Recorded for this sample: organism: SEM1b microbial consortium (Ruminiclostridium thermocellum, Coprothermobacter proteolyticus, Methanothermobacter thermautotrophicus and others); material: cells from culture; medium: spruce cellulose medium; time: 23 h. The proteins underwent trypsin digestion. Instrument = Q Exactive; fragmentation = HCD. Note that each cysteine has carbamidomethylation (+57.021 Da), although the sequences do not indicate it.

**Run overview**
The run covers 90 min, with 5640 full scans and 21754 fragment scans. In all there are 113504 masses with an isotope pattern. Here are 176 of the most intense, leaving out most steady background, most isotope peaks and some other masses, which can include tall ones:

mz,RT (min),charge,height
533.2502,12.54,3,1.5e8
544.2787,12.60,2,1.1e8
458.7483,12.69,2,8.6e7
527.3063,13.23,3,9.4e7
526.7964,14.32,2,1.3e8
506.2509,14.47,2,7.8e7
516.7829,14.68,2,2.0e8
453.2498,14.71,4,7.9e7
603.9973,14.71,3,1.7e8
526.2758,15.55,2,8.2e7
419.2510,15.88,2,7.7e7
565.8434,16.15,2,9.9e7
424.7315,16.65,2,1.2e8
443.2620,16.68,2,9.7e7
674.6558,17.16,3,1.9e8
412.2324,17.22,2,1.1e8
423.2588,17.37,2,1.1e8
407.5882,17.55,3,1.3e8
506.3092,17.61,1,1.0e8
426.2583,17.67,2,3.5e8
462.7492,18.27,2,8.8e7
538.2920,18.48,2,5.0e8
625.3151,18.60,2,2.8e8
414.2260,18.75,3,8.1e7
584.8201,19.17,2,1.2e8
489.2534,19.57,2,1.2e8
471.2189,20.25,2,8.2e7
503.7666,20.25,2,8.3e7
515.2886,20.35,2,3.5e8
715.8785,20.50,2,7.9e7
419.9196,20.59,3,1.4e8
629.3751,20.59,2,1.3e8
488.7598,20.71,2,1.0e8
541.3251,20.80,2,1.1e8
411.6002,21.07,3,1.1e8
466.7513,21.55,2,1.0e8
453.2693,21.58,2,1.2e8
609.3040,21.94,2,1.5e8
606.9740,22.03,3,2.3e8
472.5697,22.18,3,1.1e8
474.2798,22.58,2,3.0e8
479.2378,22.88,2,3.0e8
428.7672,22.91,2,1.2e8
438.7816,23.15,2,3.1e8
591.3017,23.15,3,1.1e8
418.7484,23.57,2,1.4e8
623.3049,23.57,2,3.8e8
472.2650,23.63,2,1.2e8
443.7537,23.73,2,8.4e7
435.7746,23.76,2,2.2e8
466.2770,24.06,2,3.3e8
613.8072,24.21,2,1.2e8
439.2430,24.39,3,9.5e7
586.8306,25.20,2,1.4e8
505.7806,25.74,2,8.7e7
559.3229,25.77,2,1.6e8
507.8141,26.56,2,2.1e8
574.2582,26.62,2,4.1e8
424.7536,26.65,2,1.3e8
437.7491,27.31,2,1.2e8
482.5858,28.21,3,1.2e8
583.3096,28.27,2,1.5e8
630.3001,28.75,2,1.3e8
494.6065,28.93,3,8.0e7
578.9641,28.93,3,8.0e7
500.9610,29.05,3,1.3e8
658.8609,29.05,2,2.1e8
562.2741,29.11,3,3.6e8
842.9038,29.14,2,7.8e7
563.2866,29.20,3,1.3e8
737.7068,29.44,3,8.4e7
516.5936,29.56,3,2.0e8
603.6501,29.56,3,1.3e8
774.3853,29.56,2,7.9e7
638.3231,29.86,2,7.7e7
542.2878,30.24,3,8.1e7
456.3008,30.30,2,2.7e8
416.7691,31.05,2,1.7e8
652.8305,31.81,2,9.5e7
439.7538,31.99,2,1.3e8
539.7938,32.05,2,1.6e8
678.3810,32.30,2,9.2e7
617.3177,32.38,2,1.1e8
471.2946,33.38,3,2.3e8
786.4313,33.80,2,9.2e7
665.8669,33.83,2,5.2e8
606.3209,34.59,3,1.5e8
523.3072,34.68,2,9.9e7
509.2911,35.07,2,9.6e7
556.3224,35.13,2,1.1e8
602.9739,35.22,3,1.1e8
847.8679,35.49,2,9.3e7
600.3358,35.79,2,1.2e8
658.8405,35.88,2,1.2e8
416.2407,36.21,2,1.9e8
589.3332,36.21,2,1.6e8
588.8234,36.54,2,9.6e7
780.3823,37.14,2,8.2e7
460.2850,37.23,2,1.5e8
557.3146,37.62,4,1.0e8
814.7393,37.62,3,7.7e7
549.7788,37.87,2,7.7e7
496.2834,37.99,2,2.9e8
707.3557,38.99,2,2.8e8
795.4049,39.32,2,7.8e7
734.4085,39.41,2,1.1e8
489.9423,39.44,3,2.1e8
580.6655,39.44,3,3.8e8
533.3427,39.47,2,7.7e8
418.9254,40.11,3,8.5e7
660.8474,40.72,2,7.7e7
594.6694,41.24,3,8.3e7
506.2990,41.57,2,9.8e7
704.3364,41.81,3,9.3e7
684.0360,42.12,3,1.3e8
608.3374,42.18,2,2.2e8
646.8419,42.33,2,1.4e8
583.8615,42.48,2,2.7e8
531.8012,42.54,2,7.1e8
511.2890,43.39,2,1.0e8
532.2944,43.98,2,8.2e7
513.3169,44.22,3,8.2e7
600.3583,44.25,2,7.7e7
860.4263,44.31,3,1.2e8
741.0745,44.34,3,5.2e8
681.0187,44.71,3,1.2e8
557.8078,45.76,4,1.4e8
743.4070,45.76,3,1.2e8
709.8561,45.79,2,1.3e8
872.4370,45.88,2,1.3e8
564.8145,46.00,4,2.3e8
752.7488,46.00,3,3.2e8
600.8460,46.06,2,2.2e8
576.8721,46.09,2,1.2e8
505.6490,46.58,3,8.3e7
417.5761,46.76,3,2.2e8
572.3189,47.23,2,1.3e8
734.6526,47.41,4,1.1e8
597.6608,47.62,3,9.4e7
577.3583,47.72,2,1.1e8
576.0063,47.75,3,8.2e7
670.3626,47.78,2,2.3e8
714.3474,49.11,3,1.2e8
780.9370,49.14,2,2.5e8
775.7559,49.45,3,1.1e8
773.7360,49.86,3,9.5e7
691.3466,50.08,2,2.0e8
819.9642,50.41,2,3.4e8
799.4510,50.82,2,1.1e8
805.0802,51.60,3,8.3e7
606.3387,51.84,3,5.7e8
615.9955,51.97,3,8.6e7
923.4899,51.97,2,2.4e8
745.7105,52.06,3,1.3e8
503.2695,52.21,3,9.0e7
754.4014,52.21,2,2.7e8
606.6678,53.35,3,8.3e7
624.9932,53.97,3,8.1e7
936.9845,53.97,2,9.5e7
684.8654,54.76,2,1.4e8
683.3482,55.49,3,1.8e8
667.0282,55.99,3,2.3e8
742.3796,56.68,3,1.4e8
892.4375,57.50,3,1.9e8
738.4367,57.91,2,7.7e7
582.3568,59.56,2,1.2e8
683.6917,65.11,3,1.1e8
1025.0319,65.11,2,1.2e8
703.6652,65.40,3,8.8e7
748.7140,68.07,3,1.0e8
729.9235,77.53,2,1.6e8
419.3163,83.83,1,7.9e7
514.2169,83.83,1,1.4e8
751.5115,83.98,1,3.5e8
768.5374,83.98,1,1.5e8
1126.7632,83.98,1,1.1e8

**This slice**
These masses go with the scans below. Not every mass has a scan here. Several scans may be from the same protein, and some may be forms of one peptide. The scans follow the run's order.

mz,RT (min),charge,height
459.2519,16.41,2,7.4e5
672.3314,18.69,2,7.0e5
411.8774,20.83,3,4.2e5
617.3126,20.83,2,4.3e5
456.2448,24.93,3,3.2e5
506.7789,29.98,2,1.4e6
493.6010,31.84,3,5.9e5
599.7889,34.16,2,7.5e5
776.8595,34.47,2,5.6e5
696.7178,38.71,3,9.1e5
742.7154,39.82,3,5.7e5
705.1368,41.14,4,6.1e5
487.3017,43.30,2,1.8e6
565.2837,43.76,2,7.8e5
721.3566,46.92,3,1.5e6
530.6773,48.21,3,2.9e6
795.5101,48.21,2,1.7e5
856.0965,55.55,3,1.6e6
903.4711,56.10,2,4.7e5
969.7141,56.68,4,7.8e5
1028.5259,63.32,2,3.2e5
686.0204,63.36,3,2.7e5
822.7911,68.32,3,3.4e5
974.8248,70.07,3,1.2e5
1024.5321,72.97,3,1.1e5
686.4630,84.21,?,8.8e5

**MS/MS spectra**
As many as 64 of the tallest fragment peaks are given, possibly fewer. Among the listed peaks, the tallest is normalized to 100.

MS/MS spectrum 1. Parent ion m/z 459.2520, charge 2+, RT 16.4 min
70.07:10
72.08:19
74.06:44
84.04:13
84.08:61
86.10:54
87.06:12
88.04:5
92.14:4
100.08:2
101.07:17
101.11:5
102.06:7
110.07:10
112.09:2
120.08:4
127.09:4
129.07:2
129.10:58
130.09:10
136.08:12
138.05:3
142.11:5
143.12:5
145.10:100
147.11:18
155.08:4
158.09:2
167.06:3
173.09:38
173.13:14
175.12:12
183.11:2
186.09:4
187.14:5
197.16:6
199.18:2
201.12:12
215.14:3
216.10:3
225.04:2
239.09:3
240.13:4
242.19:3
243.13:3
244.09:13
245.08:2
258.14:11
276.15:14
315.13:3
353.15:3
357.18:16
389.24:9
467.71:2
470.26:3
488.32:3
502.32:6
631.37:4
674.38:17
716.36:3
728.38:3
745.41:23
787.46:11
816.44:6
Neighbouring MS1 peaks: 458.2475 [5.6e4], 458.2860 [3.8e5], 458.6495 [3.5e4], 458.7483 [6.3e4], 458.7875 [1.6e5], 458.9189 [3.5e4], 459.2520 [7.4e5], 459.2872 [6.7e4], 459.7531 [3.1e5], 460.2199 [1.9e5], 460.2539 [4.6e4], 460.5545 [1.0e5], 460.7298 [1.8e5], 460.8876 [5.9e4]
Assignment: TANELIEK 99%
Annotation:
147.11 → y1
276.15 → y2
389.24 → y3
502.32 → y4
631.37 → y5
745.41 → y6
816.44 → y7
173.09 → b2
129.10 → y1-H2O
130.09 → y1-NH3
258.14 → y2-H2O
728.38 → y6-NH3
155.08 → b2-H2O
74.06 → a1
145.10 → a2
158.09 → internal-AN-CO
186.09 → internal-AN
215.14 → internal-EL-CO
216.10 → internal-NE-CO
243.13 → internal-EL
244.09 → internal-NE
315.13 → internal-ANE
357.18 → internal-NEL
470.26 → internal-NELI
84.04 → immonium E-H2O
84.08 → immonium K-NH3
86.10 → immonium L/I
87.06 → immonium N
101.11 → immonium K
102.06 → immonium E

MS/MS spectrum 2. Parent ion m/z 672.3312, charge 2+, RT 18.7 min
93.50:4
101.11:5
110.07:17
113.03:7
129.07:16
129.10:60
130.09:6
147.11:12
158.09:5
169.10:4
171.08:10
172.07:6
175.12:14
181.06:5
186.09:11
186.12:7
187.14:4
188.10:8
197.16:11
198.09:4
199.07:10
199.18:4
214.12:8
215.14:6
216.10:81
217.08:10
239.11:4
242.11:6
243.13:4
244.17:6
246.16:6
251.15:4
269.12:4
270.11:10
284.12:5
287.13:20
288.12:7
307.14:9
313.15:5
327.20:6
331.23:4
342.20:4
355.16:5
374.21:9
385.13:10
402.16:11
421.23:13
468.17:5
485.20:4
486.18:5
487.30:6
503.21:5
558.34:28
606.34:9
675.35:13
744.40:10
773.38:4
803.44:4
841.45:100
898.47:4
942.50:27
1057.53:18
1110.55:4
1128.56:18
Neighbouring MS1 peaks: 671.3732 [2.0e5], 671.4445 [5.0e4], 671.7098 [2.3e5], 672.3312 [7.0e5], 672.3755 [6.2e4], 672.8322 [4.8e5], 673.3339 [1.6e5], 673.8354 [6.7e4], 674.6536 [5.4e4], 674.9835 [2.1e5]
Assignment: TNADTPADAIQAR 99%
Annotation:
175.12 → y1
246.16 → y2
374.21 → y3
487.30 → y4
558.34 → y5
744.40 → y7
841.45 → y8
421.23 → y8 2+
942.50 → y9
1057.53 → y10
1128.56 → y11
216.10 → b2
287.13 → b3
402.16 → b4
503.21 → b5
158.09 → y1-NH3
1110.55 → y11-H2O
198.09 → b2-H2O
199.07 → b2-NH3
269.12 → b3-H2O
270.11 → b3-NH3
385.13 → b4-NH3
485.20 → b5-H2O
486.18 → b5-NH3
188.10 → a2
169.10 → internal-PA
186.09 → internal-NA
217.08 → internal-DT
284.12 → internal-PAD
288.12 → internal-ADT
355.16 → internal-PADA

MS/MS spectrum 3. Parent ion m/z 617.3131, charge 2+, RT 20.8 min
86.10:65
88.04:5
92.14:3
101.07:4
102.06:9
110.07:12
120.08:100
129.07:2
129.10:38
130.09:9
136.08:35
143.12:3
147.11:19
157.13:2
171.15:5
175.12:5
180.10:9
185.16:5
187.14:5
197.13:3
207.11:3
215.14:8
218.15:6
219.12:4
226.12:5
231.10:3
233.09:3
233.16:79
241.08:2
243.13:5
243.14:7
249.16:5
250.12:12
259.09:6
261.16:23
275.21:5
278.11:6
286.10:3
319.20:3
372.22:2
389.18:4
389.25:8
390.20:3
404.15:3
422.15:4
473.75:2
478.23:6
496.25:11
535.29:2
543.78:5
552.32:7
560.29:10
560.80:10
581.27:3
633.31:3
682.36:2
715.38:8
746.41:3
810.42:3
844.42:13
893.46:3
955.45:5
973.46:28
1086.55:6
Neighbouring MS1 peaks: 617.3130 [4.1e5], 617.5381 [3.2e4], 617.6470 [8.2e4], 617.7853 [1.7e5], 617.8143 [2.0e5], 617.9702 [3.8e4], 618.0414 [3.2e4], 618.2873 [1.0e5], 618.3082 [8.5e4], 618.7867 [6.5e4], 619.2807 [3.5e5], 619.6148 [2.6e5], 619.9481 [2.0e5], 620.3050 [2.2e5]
Assignment: FLEEYYNKK 99%
Annotation:
147.11 → y1
275.21 → y2
389.25 → y3
552.32 → y4
715.38 → y5
844.42 → y6
973.46 → y7
1086.55 → y8
543.78 → y8 2+
261.16 → b2
390.20 → b3
129.10 → y1-H2O
130.09 → y1-NH3
372.22 → y3-NH3
535.29 → y4-NH3
955.45 → y7-H2O
478.23 → y7-H2O 2+
233.16 → a2
215.14 → internal-LE-CO
231.10 → internal-EE-CO
241.08 → internal-EE-H2O
243.13 → internal-LE
243.14 → internal-NK
250.12 → internal-YN-CO
259.09 → internal-EE
278.11 → internal-YN
404.15 → internal-EEY-H2O
422.15 → internal-EEY
86.10 → immonium L/I
102.06 → immonium E
120.08 → immonium F
136.08 → immonium Y

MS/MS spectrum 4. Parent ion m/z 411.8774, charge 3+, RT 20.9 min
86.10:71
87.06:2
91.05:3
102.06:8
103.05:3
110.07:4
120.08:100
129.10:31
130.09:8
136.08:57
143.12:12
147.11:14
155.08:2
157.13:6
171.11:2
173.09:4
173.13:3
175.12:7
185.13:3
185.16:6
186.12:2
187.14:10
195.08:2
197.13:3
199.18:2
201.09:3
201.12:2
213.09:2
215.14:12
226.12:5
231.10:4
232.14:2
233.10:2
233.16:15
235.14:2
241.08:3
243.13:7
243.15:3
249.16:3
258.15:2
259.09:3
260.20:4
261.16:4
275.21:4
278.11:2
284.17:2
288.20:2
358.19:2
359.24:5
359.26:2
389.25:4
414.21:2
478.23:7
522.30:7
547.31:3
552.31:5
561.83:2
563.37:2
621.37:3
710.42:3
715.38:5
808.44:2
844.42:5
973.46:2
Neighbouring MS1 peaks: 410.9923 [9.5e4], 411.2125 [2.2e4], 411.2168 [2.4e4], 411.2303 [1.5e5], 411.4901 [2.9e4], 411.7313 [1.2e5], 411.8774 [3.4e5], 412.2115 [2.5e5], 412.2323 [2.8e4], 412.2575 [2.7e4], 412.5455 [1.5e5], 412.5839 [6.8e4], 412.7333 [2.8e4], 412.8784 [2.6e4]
The same neutral mass as scan 3, at another charge and at about the same time. Recurring here: scan 3's b2, y1, y2, y3, y4, y5, y6 and y7.
Assignment: FLEEYYNKK 99%
Annotation:
147.11 → y1
275.21 → y2
389.25 → y3
552.31 → y4
715.38 → y5
358.19 → y5 2+
844.42 → y6
973.46 → y7
261.16 → b2
129.10 → y1-H2O
130.09 → y1-NH3
478.23 → y7-H2O 2+
233.16 → a2
215.14 → internal-LE-CO
231.10 → internal-EE-CO
241.08 → internal-EE-H2O
243.13 → internal-LE
243.15 → internal-NK
259.09 → internal-EE
278.11 → internal-YN
86.10 → immonium L/I
87.06 → immonium N
102.06 → immonium E
120.08 → immonium F
136.08 → immonium Y

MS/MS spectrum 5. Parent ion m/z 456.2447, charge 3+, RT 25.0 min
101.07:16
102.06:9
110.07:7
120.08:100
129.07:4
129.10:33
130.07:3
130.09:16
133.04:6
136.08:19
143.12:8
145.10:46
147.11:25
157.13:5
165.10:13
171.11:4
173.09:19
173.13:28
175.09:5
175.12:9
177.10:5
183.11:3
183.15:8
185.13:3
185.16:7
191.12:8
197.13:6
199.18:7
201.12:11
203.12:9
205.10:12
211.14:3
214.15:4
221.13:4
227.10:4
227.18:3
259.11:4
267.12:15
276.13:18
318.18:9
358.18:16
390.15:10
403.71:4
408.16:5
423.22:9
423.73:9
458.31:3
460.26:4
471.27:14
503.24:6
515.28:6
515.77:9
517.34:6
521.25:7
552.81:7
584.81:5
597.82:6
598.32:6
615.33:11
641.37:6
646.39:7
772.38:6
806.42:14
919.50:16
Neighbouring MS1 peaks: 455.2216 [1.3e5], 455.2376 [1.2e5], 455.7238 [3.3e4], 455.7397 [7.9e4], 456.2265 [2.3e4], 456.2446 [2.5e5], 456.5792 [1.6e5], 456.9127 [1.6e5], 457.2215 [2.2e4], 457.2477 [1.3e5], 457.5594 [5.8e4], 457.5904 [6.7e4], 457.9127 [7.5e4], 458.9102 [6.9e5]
Assignment: TAFQICETLRK 99%
Annotation:
147.11 → y1
517.34 → y4
646.39 → y5
806.42 → y6
403.71 → y6 2+
919.50 → y7
460.26 → y7 2+
597.82 → y9 2+
173.09 → b2
129.10 → y1-H2O
130.09 → y1-NH3
515.28 → y8-H2O 2+
515.77 → y8-NH3 2+
145.10 → a2
101.07 → immonium Q
102.06 → immonium E
120.08 → immonium F
133.04 → immonium C(cam)
598.32 → y9 2+ M+1

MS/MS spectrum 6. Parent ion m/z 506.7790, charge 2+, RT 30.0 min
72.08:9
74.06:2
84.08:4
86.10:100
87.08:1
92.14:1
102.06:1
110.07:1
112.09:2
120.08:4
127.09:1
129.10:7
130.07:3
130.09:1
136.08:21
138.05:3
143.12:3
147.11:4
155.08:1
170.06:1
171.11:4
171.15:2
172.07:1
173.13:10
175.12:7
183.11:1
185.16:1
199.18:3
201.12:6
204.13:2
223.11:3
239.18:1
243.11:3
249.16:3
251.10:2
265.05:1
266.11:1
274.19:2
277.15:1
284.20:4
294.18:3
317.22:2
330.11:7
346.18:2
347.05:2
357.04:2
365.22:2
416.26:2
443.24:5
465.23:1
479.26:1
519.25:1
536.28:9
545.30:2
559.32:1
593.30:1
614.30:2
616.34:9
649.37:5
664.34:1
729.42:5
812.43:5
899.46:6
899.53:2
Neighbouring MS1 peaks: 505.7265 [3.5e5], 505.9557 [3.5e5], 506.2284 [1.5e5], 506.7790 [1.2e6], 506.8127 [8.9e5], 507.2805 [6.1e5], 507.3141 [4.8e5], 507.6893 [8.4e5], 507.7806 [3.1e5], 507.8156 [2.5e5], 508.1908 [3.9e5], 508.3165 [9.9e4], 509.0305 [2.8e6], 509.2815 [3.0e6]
Assignment: ISYIGNAFK 99%
Annotation:
147.11 → y1
294.18 → y2
365.22 → y3
479.26 → y4
536.28 → y5
649.37 → y6
812.43 → y7
899.46 → y8
201.12 → b2
129.10 → y1-H2O
130.09 → y1-NH3
277.15 → y2-NH3
519.25 → y5-NH3
183.11 → b2-H2O
346.18 → b3-H2O
173.13 → a2
143.12 → internal-IG-CO
171.11 → internal-IG
172.07 → internal-GN
223.11 → internal-SY-CO
243.11 → internal-GNA
251.10 → internal-SY
84.08 → immonium K-NH3
86.10 → immonium L/I
120.08 → immonium F
136.08 → immonium Y

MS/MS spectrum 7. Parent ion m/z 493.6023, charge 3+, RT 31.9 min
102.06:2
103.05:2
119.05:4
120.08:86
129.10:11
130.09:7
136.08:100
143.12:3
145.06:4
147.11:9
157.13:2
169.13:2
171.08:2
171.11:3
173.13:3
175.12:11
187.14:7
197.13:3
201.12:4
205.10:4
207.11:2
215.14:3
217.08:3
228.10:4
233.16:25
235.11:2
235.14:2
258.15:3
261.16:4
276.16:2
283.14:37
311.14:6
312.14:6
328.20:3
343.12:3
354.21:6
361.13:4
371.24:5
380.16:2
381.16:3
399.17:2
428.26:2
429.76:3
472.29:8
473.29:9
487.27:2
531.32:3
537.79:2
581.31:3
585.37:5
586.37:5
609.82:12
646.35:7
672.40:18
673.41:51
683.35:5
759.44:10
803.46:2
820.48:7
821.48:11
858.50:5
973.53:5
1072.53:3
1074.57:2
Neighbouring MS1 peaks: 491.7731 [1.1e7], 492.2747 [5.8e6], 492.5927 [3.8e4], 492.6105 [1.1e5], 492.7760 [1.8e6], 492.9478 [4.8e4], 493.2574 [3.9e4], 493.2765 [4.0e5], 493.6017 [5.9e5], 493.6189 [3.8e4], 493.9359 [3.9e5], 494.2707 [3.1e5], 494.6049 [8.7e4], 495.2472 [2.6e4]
Assignment: LFGSTDVIDRVEK 99%
Annotation:
147.11 → y1
276.16 → y2
531.32 → y4
646.35 → y5
759.44 → y6
858.50 → y7
429.76 → y7 2+
973.53 → y8
487.27 → y8 2+
1074.57 → y9
537.79 → y9 2+
581.31 → y10 2+
609.82 → y11 2+
683.35 → y12 2+
261.16 → b2
129.10 → y1-H2O
130.09 → y1-NH3
258.15 → y2-H2O
233.16 → a2
361.13 → internal-GSTD
102.06 → immonium E
120.08 → immonium F

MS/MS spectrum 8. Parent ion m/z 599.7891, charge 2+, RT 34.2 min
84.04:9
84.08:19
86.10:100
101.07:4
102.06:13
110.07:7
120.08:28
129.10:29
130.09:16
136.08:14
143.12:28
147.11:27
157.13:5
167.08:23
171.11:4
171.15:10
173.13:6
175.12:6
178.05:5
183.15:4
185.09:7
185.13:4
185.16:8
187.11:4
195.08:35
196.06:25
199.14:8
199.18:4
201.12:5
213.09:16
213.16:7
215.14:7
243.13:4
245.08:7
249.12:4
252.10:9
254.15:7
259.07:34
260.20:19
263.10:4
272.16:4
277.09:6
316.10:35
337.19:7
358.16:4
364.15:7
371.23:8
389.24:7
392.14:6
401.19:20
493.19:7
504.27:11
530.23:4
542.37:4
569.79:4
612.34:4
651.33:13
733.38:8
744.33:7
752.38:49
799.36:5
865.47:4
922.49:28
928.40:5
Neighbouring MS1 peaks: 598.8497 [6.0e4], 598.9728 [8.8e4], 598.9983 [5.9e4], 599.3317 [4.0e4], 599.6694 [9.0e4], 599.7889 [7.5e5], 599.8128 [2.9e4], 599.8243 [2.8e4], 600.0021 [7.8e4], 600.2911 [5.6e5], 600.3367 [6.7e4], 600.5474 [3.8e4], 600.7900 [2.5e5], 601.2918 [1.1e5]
Assignment: EM[+15.9949]GITFDELK 99%
Annotation:
147.11 → y1
260.20 → y2
389.24 → y3
504.27 → y4
651.33 → y5
752.38 → y6
865.47 → y7
922.49 → y8
277.09 → b2
129.10 → y1-H2O
130.09 → y1-NH3
371.23 → y3-H2O
213.09 → b2-CH4SO
259.07 → b2-H2O
316.10 → b3-H2O
530.23 → b5-H2O
102.06 → a1
143.12 → internal-GI-CO
171.11 → internal-GI
215.14 → internal-IT
243.13 → internal-EL
245.08 → internal-DE
249.12 → internal-TF
254.15 → internal-GIT-H2O
263.10 → internal-FD
272.16 → internal-GIT
358.16 → internal-DEL
364.15 → internal-TFD
392.14 → internal-FDE
493.19 → internal-TFDE
84.04 → immonium E-H2O
84.08 → immonium K-NH3
86.10 → immonium L/I
120.08 → immonium F

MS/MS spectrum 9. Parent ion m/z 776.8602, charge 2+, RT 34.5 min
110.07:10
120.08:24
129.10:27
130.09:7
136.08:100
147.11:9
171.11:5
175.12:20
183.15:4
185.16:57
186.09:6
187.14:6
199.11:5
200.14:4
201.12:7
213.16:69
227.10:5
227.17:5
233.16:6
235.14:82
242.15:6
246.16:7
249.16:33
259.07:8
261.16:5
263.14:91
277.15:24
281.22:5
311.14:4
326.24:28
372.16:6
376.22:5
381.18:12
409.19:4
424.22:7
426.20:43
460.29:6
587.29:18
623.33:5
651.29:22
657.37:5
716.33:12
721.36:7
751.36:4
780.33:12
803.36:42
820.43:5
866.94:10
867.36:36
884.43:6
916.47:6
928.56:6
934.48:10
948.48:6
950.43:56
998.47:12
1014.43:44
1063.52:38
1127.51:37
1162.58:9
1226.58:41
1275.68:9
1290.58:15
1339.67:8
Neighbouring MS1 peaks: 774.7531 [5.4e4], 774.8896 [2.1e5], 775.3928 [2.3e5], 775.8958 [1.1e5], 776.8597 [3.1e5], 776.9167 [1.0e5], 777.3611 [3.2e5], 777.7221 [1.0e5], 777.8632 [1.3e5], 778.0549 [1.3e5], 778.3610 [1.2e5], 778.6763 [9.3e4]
Assignment: YVYLFSEGNASM[+15.9949]R 99%
Annotation:
175.12 → y1
409.19 → y3
651.29 → y6
780.33 → y7
867.36 → y8
1014.43 → y9
1127.51 → y10
1290.58 → y11
263.14 → b2
426.20 → b3
587.29 → y6-CH4SO
716.33 → y7-CH4SO
803.36 → y8-CH4SO
950.43 → y9-CH4SO
1063.52 → y10-CH4SO
1226.58 → y11-CH4SO
884.43 → b7-H2O
235.14 → a2
186.09 → internal-NA
233.16 → internal-LF-CO
249.16 → internal-YL-CO
261.16 → internal-LF
277.15 → internal-YL
376.22 → internal-VYL
424.22 → internal-YLF
120.08 → immonium F
136.08 → immonium Y

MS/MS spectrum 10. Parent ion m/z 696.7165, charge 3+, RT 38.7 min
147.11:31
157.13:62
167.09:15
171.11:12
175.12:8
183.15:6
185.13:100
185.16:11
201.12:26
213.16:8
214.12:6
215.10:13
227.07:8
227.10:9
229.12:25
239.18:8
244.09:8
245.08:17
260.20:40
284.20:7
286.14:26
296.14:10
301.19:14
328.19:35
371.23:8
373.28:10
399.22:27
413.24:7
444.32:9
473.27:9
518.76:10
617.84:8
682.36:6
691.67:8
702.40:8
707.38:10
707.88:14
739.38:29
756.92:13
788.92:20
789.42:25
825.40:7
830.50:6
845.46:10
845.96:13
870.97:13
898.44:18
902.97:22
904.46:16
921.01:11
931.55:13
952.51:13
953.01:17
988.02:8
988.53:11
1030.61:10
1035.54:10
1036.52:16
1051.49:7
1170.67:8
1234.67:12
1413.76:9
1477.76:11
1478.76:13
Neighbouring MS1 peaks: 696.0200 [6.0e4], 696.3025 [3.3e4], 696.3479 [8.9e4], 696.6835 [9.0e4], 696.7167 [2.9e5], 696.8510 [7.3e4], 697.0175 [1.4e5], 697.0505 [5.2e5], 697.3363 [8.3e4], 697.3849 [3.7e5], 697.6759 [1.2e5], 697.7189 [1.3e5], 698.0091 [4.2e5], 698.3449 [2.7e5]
Assignment: IAVDLVNEGM[+15.9949]VTKEEAILK 99%
Annotation:
147.11 → y1
260.20 → y2
373.28 → y3
444.32 → y4
702.40 → y6
830.50 → y7
931.55 → y8
1030.61 → y9
1234.67 → y11
617.84 → y11 2+
682.36 → y12 2+
1477.76 → y13
739.38 → y13 2+
788.92 → y14 2+
845.46 → y15 2+
902.97 → y16 2+
952.51 → y17 2+
988.02 → y18 2+
185.13 → b2
284.20 → b3
399.22 → b4
1170.67 → y11-CH4SO
1413.76 → y13-CH4SO
707.38 → y13-CH4SO 2+
756.92 → y14-CH4SO 2+
870.97 → y16-CH4SO 2+
157.13 → a2
371.23 → a4
171.11 → internal-AV
185.16 → internal-LV-CO
201.12 → internal-VT
213.16 → internal-LV
214.12 → internal-VN
215.10 → internal-VD
229.12 → internal-DL
244.09 → internal-NE
286.14 → internal-AVD
328.19 → internal-VDL
707.88 → y13-CH4SO 2+ M+1
789.42 → y14 2+ M+1
845.96 → y15 2+ M+1
953.01 → y17 2+ M+1
988.53 → y18 2+ M+1
1478.76 → y13 M+1

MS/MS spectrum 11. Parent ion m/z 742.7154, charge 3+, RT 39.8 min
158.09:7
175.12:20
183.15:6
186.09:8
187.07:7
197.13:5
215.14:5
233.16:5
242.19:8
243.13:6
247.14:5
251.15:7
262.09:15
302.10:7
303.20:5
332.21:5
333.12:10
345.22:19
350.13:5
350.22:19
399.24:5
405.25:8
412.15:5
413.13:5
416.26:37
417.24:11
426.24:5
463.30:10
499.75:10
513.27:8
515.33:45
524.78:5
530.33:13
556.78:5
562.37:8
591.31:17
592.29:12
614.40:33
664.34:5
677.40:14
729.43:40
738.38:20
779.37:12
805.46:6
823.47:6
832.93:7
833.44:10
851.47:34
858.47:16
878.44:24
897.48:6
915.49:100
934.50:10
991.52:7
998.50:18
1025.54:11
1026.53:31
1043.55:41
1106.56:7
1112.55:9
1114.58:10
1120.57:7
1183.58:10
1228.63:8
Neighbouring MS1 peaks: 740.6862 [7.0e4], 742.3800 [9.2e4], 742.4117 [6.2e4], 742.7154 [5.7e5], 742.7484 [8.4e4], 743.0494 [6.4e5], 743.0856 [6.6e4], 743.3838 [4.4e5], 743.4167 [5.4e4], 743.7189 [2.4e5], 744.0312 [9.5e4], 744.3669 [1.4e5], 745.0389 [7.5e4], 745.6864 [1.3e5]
Assignment: KLYGEFLM[+15.9949]NAQGEDVVAGIR 99%
Annotation:
175.12 → y1
345.22 → y3
416.26 → y4
515.33 → y5
614.40 → y6
729.43 → y7
858.47 → y8
915.49 → y9
1043.55 → y10
1114.58 → y11
1228.63 → y12
242.19 → b2
405.25 → b3
591.31 → b5
738.38 → b6
851.47 → b7
426.24 → b7 2+
998.50 → b8
499.75 → b8 2+
1112.55 → b9
556.78 → b9 2+
1183.58 → b10
592.29 → b10 2+
158.09 → y1-NH3
399.24 → y4-NH3
897.48 → y9-H2O
1025.54 → y10-H2O
513.27 → y10-H2O 2+
934.50 → b8-CH4SO
823.47 → a7
186.09 → internal-NA
187.07 → internal-GE
262.09 → internal-M[+15.9949]N
302.10 → internal-GED
333.12 → internal-M[+15.9949]NA
350.13 → internal-YGE

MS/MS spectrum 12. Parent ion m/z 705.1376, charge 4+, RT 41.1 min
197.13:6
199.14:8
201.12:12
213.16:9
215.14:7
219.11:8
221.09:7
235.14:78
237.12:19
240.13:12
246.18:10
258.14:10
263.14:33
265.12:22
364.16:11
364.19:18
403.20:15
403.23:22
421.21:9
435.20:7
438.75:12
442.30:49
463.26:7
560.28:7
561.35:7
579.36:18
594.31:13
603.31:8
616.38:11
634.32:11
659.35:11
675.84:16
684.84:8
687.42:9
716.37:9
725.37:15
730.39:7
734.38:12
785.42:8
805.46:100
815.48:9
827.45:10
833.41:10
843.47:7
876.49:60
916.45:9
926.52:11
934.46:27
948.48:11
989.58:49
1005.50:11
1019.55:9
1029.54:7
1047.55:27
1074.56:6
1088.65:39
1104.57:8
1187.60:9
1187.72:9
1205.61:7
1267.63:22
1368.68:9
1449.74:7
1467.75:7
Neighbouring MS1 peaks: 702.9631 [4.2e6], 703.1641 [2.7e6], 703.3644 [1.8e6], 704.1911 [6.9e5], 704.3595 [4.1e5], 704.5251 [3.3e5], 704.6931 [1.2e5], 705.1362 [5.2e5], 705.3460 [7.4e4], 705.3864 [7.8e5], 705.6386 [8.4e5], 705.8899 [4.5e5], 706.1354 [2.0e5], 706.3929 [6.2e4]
Assignment: VYTTRPDTIYGVTYVVIAPEHPVVK 99%
Annotation:
246.18 → y2
442.30 → y4
579.36 → y5
805.46 → y7
403.23 → y7 2+
876.49 → y8
438.75 → y8 2+
989.58 → y9
1088.65 → y10
1187.72 → y11
263.14 → b2
364.19 → b3
833.41 → b7
934.46 → b8
1047.55 → b9
1267.63 → b11
634.32 → b11 2+
1467.75 → b13
734.38 → b13 2+
916.45 → b8-H2O
1029.54 → b9-H2O
1449.74 → b13-H2O
725.37 → b13-H2O 2+
235.14 → a2
1019.55 → a9
197.13 → internal-PV
199.14 → internal-VV
201.12 → internal-VT
213.16 → internal-VI
215.14 → internal-TI
221.09 → internal-YG
237.12 → internal-YT-CO
240.13 → internal-GVT-H2O
258.14 → internal-GVT
265.12 → internal-YT
364.16 → internal-PEH
421.21 → internal-YGVT
435.20 → internal-APEH
463.26 → internal-VTYV
560.28 → internal-PEHPV
659.35 → internal-PEHPVV

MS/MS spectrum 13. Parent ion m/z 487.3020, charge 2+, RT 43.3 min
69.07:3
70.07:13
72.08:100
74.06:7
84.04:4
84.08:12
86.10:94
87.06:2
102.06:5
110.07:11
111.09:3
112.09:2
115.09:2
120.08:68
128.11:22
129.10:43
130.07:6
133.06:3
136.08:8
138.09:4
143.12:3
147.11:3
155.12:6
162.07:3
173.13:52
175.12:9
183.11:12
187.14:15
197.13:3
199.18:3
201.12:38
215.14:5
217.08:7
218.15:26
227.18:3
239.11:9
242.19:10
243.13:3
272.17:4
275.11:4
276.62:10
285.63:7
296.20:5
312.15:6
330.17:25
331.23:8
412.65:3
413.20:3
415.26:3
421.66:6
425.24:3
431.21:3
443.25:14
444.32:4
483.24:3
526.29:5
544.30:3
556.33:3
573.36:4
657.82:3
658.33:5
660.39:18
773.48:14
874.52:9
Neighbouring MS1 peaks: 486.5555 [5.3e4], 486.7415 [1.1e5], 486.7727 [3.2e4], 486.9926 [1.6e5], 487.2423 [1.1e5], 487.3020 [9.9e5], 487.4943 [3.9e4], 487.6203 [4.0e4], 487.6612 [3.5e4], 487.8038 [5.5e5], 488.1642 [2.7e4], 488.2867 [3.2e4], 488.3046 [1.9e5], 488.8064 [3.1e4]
Assignment: VTISELLKA 98%
Annotation:
218.15 → y2
331.23 → y3
444.32 → y4
573.36 → y5
660.39 → y6
773.48 → y7
874.52 → y8
201.12 → b2
556.33 → y5-NH3
183.11 → b2-H2O
296.20 → b3-H2O
173.13 → a2
187.14 → internal-TI-CO
197.13 → internal-TI-H2O
199.18 → internal-LL-CO
215.14 → internal-TI
217.08 → internal-SE
227.18 → internal-LL
242.19 → internal-LK
243.13 → internal-EL
312.15 → internal-ISE-H2O
330.17 → internal-ISE
431.21 → internal-TISE
443.25 → internal-ISEL
72.08 → immonium V
74.06 → immonium T
84.04 → immonium E-H2O
84.08 → immonium K-NH3
86.10 → immonium L/I
102.06 → immonium E

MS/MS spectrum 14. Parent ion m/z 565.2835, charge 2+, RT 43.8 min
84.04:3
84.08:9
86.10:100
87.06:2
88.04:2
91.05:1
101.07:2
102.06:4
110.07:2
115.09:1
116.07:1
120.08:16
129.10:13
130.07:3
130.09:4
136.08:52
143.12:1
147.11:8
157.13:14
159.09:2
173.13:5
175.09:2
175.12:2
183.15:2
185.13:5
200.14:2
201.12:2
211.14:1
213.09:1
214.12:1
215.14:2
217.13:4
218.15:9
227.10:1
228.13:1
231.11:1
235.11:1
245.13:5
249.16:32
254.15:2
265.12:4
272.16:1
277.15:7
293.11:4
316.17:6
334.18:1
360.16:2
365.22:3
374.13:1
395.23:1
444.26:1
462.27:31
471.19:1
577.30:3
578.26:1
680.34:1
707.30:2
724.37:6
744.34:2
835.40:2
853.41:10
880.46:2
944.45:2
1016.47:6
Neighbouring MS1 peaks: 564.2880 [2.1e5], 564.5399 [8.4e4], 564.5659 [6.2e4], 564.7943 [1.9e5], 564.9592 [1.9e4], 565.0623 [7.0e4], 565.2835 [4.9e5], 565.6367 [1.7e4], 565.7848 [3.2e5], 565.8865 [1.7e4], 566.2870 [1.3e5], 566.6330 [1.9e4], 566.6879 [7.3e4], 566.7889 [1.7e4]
Assignment: IYEFDPFAK 99%
Annotation:
147.11 → y1
218.15 → y2
365.22 → y3
462.27 → y4
577.30 → y5
724.37 → y6
853.41 → y7
1016.47 → y8
277.15 → b2
129.10 → y1-H2O
130.09 → y1-NH3
200.14 → y2-H2O
201.12 → y2-NH3
444.26 → y4-H2O
835.40 → y7-H2O
249.16 → a2
213.09 → internal-DP
217.13 → internal-PF-CO
245.13 → internal-PF
265.12 → internal-YE-CO
293.11 → internal-YE
316.17 → internal-PFA
360.16 → internal-FDP
84.04 → immonium E-H2O
84.08 → immonium K-NH3
86.10 → immonium L/I
88.04 → immonium D
102.06 → immonium E
120.08 → immonium F
136.08 → immonium Y

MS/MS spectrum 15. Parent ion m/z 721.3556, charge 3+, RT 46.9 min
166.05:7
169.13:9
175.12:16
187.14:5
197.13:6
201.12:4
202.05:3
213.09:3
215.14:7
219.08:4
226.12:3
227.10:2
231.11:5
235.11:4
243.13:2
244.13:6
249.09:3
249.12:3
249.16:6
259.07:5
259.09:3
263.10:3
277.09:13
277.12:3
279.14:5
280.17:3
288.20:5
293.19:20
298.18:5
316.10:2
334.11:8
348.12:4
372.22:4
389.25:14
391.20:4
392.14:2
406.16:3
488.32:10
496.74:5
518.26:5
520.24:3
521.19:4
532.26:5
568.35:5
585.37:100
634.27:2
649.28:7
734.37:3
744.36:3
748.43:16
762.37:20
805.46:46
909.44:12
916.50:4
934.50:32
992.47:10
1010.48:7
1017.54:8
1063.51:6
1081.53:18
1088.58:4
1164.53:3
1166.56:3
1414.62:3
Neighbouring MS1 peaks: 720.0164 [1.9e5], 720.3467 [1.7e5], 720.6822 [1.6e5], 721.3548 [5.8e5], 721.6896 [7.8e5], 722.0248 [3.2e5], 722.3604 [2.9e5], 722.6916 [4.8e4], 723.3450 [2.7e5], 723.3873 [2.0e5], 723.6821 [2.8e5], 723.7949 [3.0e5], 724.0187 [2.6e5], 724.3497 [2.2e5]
Assignment: KDFEELFTAM[+15.9949]EGYPVTIR 99%
Annotation:
175.12 → y1
288.20 → y2
389.25 → y3
488.32 → y4
585.37 → y5
293.19 → y5 2+
748.43 → y6
805.46 → y7
934.50 → y8
244.13 → b2
391.20 → b3
520.24 → b4
649.28 → b5
762.37 → b6
909.44 → b7
1010.48 → b8
1081.53 → b9
1414.62 → b12
372.22 → y3-NH3
568.35 → y5-NH3
916.50 → y8-H2O
1017.54 → y9-CH4SO
1088.58 → y10-CH4SO
226.12 → b2-H2O
227.10 → b2-NH3
744.36 → b6-H2O
992.47 → b8-H2O
496.74 → b8-H2O 2+
1063.51 → b9-H2O
532.26 → b9-H2O 2+
734.37 → a6
169.13 → internal-PV-CO
187.14 → internal-TI-CO
197.13 → internal-PV
201.12 → internal-VT
215.14 → internal-TI
219.08 → internal-AM[+15.9949]
231.11 → internal-FT-H2O
235.11 → internal-DF-CO
243.13 → internal-EL
249.09 → internal-M[+15.9949]E-CO
249.12 → internal-FT
259.07 → internal-M[+15.9949]E-H2O
259.09 → internal-EE
263.10 → internal-DF
277.09 → internal-M[+15.9949]E
277.12 → internal-FE
280.17 → internal-PVT-H2O
298.18 → internal-PVT
316.10 → internal-M[+15.9949]EG-H2O
334.11 → internal-M[+15.9949]EG
348.12 → internal-AM[+15.9949]E
392.14 → internal-DFE
406.16 → internal-FEE
521.19 → internal-DFEE

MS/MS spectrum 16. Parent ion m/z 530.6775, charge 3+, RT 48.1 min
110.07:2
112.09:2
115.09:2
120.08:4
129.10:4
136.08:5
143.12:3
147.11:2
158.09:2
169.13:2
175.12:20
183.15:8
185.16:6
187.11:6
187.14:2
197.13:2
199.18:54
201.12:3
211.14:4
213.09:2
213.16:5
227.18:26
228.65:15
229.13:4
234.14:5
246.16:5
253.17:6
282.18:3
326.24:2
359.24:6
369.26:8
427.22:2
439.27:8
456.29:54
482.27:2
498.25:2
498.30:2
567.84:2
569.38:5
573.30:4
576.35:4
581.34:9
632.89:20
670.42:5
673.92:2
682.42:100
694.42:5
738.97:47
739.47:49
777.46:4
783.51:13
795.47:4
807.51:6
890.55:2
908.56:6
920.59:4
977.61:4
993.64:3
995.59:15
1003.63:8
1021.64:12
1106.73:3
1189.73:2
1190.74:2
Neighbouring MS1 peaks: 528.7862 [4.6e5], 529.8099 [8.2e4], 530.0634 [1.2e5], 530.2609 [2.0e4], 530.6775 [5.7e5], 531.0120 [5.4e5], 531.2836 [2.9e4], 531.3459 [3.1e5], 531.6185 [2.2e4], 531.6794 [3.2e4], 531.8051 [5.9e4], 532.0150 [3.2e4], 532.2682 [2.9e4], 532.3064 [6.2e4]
Assignment: ILVLRPDLTIPIAR 99%
Annotation:
175.12 → y1
246.16 → y2
359.24 → y3
456.29 → y4
228.65 → y4 2+
569.38 → y5
670.42 → y6
783.51 → y7
995.59 → y9
498.30 → y9 2+
576.35 → y10 2+
632.89 → y11 2+
682.42 → y12 2+
738.97 → y13 2+
227.18 → b2
326.24 → b3
807.51 → b7
920.59 → b8
1021.64 → b9
158.09 → y1-NH3
229.13 → y2-NH3
439.27 → y4-NH3
567.84 → y10-NH3 2+
1003.63 → b9-H2O
199.18 → a2
993.64 → a9
183.15 → internal-IP-CO
185.16 → internal-LV-CO
211.14 → internal-IP
213.09 → internal-PD
213.16 → internal-LV
282.18 → internal-PIA
369.26 → internal-VLR
427.22 → internal-PDLT
482.27 → internal-LRPD
112.09 → immonium R-NH3
739.47 → y13 2+ M+1

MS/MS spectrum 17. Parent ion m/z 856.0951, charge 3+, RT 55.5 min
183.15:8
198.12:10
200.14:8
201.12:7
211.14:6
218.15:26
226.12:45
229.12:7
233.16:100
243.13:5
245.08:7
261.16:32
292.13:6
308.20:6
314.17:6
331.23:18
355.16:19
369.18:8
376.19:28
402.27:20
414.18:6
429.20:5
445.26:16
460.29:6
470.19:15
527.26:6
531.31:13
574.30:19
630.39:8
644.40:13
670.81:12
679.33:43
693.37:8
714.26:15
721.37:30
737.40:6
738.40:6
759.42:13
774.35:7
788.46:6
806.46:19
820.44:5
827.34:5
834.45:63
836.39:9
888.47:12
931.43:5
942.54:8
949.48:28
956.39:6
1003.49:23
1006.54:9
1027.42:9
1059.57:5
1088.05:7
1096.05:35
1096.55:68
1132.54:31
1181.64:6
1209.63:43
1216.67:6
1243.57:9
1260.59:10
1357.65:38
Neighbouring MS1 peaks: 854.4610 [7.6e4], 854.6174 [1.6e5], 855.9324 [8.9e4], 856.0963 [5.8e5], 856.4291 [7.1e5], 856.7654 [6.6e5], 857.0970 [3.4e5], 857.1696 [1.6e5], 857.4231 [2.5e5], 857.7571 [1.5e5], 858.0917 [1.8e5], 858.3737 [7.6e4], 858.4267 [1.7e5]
Assignment: FLDPPLHEFLPQEDEDIEALAK 99%
Annotation:
218.15 → y2
331.23 → y3
402.27 → y4
531.31 → y5
644.40 → y6
759.42 → y7
888.47 → y8
1003.49 → y9
1132.54 → y10
1260.59 → y11
1357.65 → y12
679.33 → y12 2+
1096.05 → y19 2+
261.16 → b2
376.19 → b3
820.44 → b7
949.48 → b8
1096.55 → b9
1209.63 → b10
200.14 → y2-H2O
201.12 → y2-NH3
1243.57 → y11-NH3
670.81 → y12-NH3 2+
233.16 → a2
1181.64 → a10
183.15 → internal-PL-CO
198.12 → internal-PQ-CO
211.14 → internal-PL
226.12 → internal-PQ
229.12 → internal-LD
243.13 → internal-IE
245.08 → internal-ED
308.20 → internal-PPL
314.17 → internal-IEA
355.16 → internal-PQE
414.18 → internal-HEF
429.20 → internal-DIEA
445.26 → internal-PPLH
470.19 → internal-PQED
527.26 → internal-LHEF
574.30 → internal-PPLHE
714.26 → internal-PQEDED
721.37 → internal-PPLHEF
737.40 → internal-PLHEFL

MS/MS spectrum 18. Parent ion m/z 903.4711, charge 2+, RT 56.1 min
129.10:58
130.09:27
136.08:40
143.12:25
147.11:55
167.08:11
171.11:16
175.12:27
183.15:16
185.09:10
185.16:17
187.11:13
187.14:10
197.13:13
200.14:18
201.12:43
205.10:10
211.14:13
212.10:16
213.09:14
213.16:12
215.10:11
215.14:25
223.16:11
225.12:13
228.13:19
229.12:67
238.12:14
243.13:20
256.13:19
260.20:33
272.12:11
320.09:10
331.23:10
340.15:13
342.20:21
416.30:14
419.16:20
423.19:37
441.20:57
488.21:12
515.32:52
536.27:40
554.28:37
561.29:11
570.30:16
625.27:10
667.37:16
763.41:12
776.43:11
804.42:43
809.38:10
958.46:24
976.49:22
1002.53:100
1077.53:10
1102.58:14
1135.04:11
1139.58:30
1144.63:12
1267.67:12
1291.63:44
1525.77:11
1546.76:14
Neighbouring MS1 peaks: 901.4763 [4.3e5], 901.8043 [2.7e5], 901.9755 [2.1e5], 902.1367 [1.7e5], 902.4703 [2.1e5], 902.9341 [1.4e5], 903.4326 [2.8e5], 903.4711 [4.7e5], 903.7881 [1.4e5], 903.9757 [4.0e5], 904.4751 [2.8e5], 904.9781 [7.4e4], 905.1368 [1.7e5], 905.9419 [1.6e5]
Assignment: [-17.0265]-QLDTLLHPNFEPSALK 90%
Annotation:
147.11 → y1
260.20 → y2
331.23 → y3
515.32 → y5
1002.53 → y9
1139.58 → y10
570.30 → y10 2+
225.12 → b2
340.15 → b3
441.20 → b4
554.28 → b5
667.37 → b6
804.42 → b7
1291.63 → b11
1546.76 → b14
129.10 → y1-H2O
130.09 → y1-NH3
561.29 → y10-H2O 2+
423.19 → b4-H2O
536.27 → b5-H2O
197.13 → a2
776.43 → a7
167.08 → internal-PS-H2O
185.09 → internal-PS
187.14 → internal-TL-CO
201.12 → internal-LD-CO
212.10 → internal-PN
215.14 → internal-TL
229.12 → internal-LD
238.12 → internal-PSA-H2O
256.13 → internal-PSA
488.21 → internal-PNFE

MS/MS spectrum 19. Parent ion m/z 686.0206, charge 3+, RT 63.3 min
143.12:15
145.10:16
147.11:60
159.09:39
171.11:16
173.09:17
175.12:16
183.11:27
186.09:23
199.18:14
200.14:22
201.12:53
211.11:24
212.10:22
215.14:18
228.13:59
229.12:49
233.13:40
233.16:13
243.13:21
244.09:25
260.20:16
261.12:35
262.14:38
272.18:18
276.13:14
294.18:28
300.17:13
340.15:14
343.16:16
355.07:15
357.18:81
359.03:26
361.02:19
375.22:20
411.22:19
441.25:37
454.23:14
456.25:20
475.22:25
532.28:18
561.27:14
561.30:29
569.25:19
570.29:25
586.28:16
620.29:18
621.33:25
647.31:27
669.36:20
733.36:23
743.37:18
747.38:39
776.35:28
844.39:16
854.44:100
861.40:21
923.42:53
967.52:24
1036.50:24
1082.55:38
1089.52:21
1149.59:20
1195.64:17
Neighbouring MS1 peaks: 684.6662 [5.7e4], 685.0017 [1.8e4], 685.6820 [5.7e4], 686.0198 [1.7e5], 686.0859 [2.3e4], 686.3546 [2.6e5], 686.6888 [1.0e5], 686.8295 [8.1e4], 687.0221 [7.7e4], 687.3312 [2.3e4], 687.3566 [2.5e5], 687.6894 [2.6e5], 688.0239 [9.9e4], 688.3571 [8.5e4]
Assignment: ATGLENFQIDIGQVEFFK 99%
Annotation:
147.11 → y1
294.18 → y2
441.25 → y3
570.29 → y4
669.36 → y5
854.44 → y7
967.52 → y8
1082.55 → y9
1195.64 → y10
173.09 → b2
586.28 → b6
861.40 → b8
1089.52 → b10
212.10 → b3-H2O
454.23 → b5-H2O
569.25 → b6-NH3
844.39 → b8-NH3
145.10 → a2
357.18 → internal-LEN

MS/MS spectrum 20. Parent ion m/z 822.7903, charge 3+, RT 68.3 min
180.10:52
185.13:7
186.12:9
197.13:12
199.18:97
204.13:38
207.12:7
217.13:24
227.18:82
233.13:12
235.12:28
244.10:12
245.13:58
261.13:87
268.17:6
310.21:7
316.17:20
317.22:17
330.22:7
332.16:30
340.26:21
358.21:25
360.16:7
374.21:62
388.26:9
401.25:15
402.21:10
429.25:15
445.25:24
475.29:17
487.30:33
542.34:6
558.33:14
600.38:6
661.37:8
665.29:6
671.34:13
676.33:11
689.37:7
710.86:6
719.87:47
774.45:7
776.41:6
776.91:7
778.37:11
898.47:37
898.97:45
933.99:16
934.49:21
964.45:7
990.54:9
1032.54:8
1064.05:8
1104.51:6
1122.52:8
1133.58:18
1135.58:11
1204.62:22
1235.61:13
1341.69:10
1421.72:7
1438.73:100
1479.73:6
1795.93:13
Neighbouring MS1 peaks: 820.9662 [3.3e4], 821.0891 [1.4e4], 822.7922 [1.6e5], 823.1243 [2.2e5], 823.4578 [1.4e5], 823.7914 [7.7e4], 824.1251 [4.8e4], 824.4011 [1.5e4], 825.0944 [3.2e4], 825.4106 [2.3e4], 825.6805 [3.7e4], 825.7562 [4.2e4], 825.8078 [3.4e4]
Assignment: LIIM[+15.9949]LAPFIPHATEELWSAIGK 99%
Annotation:
204.13 → y2
317.22 → y3
388.26 → y4
475.29 → y5
661.37 → y6
774.45 → y7
1032.54 → y9
1133.58 → y10
1204.62 → y11
1341.69 → y12
671.34 → y12 2+
1438.73 → y13
719.87 → y13 2+
776.41 → y14 2+
1795.93 → y16
898.47 → y16 2+
933.99 → y17 2+
990.54 → y18 2+
1064.05 → y19 2+
227.18 → b2
340.26 → b3
487.30 → b4
600.38 → b5
186.12 → y2-H2O
710.86 → y13-H2O 2+
199.18 → a2
185.13 → internal-LA
207.12 → internal-PH-CO
217.13 → internal-PF-CO
233.13 → internal-IM[+15.9949]-CO
235.12 → internal-PH
245.13 → internal-PF
261.13 → internal-IM[+15.9949]
316.17 → internal-APF
332.16 → internal-M[+15.9949]LA
358.21 → internal-PFI
374.21 → internal-IIM[+15.9949]
429.25 → internal-LAPF
445.25 → internal-IM[+15.9949]LA
665.29 → internal-PHATEE
776.91 → y14 2+ M+1
898.97 → y16 2+ M+1
934.49 → y17 2+ M+1

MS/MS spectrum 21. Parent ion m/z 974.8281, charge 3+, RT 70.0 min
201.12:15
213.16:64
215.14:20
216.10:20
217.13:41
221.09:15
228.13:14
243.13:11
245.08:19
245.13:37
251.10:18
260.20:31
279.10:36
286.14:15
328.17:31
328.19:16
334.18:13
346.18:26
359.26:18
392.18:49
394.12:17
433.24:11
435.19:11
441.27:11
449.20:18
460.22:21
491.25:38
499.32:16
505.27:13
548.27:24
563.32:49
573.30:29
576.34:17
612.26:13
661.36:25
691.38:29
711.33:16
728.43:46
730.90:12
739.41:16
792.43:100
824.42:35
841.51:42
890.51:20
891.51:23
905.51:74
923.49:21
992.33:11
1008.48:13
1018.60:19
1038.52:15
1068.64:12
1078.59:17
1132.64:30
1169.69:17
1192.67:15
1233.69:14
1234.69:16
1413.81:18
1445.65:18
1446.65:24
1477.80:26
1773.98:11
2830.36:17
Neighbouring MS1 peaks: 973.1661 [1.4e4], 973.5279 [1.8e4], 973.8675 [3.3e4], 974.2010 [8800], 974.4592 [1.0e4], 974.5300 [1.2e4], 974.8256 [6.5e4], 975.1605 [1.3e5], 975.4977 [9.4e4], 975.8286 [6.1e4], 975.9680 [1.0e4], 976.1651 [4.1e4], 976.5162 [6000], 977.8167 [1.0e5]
Assignment: VLYDLGYVDYDEPFTNLLTQGM[+15.9949]VLK 99%
Annotation:
260.20 → y2
359.26 → y3
563.32 → y5
691.38 → y6
792.43 → y7
905.51 → y8
1018.60 → y9
1132.64 → y10
1233.69 → y11
1477.80 → y13
739.41 → y13 2+
213.16 → b2
491.25 → b4
661.36 → b6
824.42 → b7
923.49 → b8
1038.52 → b9
1445.65 → b12
499.32 → y5-CH4SO
728.43 → y7-CH4SO
841.51 → y8-CH4SO
1068.64 → y10-CH4SO
1169.69 → y11-CH4SO
1413.81 → y13-CH4SO
730.90 → y13-NH3 2+
215.14 → internal-LT
216.10 → internal-TN
217.13 → internal-PF-CO
221.09 → internal-GY
228.13 → internal-NL
245.08 → internal-DE
245.13 → internal-PF
251.10 → internal-YD-CO
279.10 → internal-YD
286.14 → internal-DLG
328.17 → internal-PFT-H2O
334.18 → internal-LGY
346.18 → internal-PFT
392.18 → internal-LYD
394.12 → internal-DYD
433.24 → internal-LGYV
435.19 → internal-GYVD
449.20 → internal-YDLG
460.22 → internal-PFTN
505.27 → internal-LYDL
573.30 → internal-PFTNL
1234.69 → y11 M+1
1446.65 → b12 M+1

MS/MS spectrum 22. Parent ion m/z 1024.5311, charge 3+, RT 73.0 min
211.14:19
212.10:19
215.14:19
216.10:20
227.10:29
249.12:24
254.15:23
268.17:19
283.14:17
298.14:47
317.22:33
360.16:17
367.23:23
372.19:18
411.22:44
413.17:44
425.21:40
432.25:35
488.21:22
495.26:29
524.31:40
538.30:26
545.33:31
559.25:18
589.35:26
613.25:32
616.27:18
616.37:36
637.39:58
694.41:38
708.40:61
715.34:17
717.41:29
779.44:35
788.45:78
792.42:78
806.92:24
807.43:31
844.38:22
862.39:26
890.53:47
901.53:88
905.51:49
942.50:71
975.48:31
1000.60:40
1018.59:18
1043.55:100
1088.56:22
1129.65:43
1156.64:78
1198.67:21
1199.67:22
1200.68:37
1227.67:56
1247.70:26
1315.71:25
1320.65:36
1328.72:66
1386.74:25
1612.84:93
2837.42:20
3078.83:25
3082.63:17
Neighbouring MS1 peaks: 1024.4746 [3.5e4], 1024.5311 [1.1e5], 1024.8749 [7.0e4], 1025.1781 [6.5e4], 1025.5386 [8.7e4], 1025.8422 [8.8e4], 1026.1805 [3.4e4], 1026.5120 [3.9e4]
Assignment: EFTQAGVEIIGVNTPEADAEVIATAIDAVK 99%
Annotation:
317.22 → y3
432.25 → y4
545.33 → y5
616.37 → y6
717.41 → y7
788.45 → y8
901.53 → y9
1000.60 → y10
1129.65 → y11
1200.68 → y12
1315.71 → y13
1386.74 → y14
1612.84 → y16
806.92 → y16 2+
862.39 → b8
975.48 → b9
1088.56 → b10
360.16 → b3-H2O
488.21 → b4-H2O
559.25 → b5-H2O
616.27 → b6-H2O
715.34 → b7-H2O
844.38 → b8-H2O
249.12 → a2
298.14 → internal-PEA
372.19 → internal-GVNT
413.17 → internal-PEAD
613.25 → internal-PEADAE
807.43 → y16 2+ M+1

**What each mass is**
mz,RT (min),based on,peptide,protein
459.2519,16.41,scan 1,TANELIEK,"Pyruvate, phosphate dikinase (A3DF11)"
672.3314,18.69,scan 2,TNADTPADAIQAR,"Pyruvate, phosphate dikinase (A3DF11)"
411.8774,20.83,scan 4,FLEEYYNKK,"Pyruvate, phosphate dikinase (A3DF11)"
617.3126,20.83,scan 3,FLEEYYNKK,"Pyruvate, phosphate dikinase (A3DF11)"
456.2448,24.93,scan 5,TAFQICETLRK,hisZ
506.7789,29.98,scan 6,ISYIGNAFK,hisZ
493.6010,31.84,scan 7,LFGSTDVIDRVEK,hisZ
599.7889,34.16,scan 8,EM[+15.9949]GITFDELK,"Pyruvate, phosphate dikinase (A3DF11)"
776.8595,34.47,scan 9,YVYLFSEGNASM[+15.9949]R,"Pyruvate, phosphate dikinase (A3DF11)"
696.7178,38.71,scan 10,IAVDLVNEGM[+15.9949]VTKEEAILK,"Pyruvate, phosphate dikinase (A3DF11)"
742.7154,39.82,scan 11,KLYGEFLM[+15.9949]NAQGEDVVAGIR,"Pyruvate, phosphate dikinase (A3DF11)"
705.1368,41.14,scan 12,VYTTRPDTIYGVTYVVIAPEHPVVK,leuS
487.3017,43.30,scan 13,VTISELLKA,hisZ
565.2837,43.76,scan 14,IYEFDPFAK,"Pyruvate, phosphate dikinase (A3DF11)"
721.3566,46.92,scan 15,KDFEELFTAM[+15.9949]EGYPVTIR,"Pyruvate, phosphate dikinase (A3DF11)"
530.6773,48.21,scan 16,ILVLRPDLTIPIAR,hisZ
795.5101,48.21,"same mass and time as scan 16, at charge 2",ILVLRPDLTIPIAR,hisZ
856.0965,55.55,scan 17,FLDPPLHEFLPQEDEDIEALAK,"Pyruvate, phosphate dikinase (A3DF11)"
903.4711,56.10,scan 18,[-17.0265]-QLDTLLHPNFEPSALK,"Pyruvate, phosphate dikinase (A3DF11)"
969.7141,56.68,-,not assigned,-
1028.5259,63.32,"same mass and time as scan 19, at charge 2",ATGLENFQIDIGQVEFFK,hisZ
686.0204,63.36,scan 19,ATGLENFQIDIGQVEFFK,hisZ
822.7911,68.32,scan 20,LIIM[+15.9949]LAPFIPHATEELWSAIGK,leuS
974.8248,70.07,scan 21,VLYDLGYVDYDEPFTNLLTQGM[+15.9949]VLK,leuS
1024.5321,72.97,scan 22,EFTQAGVEIIGVNTPEADAEVIATAIDAVK,hisZ
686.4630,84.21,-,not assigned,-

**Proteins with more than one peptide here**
- Scans 1, 2, 3, 4, 8, 9, 10, 11, 14, 15, 17 and 18: 11 peptides of Pyruvate, phosphate dikinase (Cthe_1308, A3DF11, Acetivibrio thermocellus). These scans cover residues 4-16, 266-285, 348-366, 371-386, 539-551, 601-650, 724-731 and 785-802 of its 883 residues.
- Scans 5, 6, 7, 13, 16, 19 and 22: 7 peptides of ATP phosphoribosyltransferase regulatory subunit (hisZ, A3DJE9, Acetivibrio thermocellus). These scans cover residues 75-88, 103-111, 122-169, 220-232, 349-359 and 410-418 of its 418 residues.
- Scans 12, 20 and 21: 3 peptides of Leucine--tRNA ligase (leuS, A3DEU0, Acetivibrio thermocellus). These scans cover residues 243-267, 552-576 and 722-743 of its 825 residues.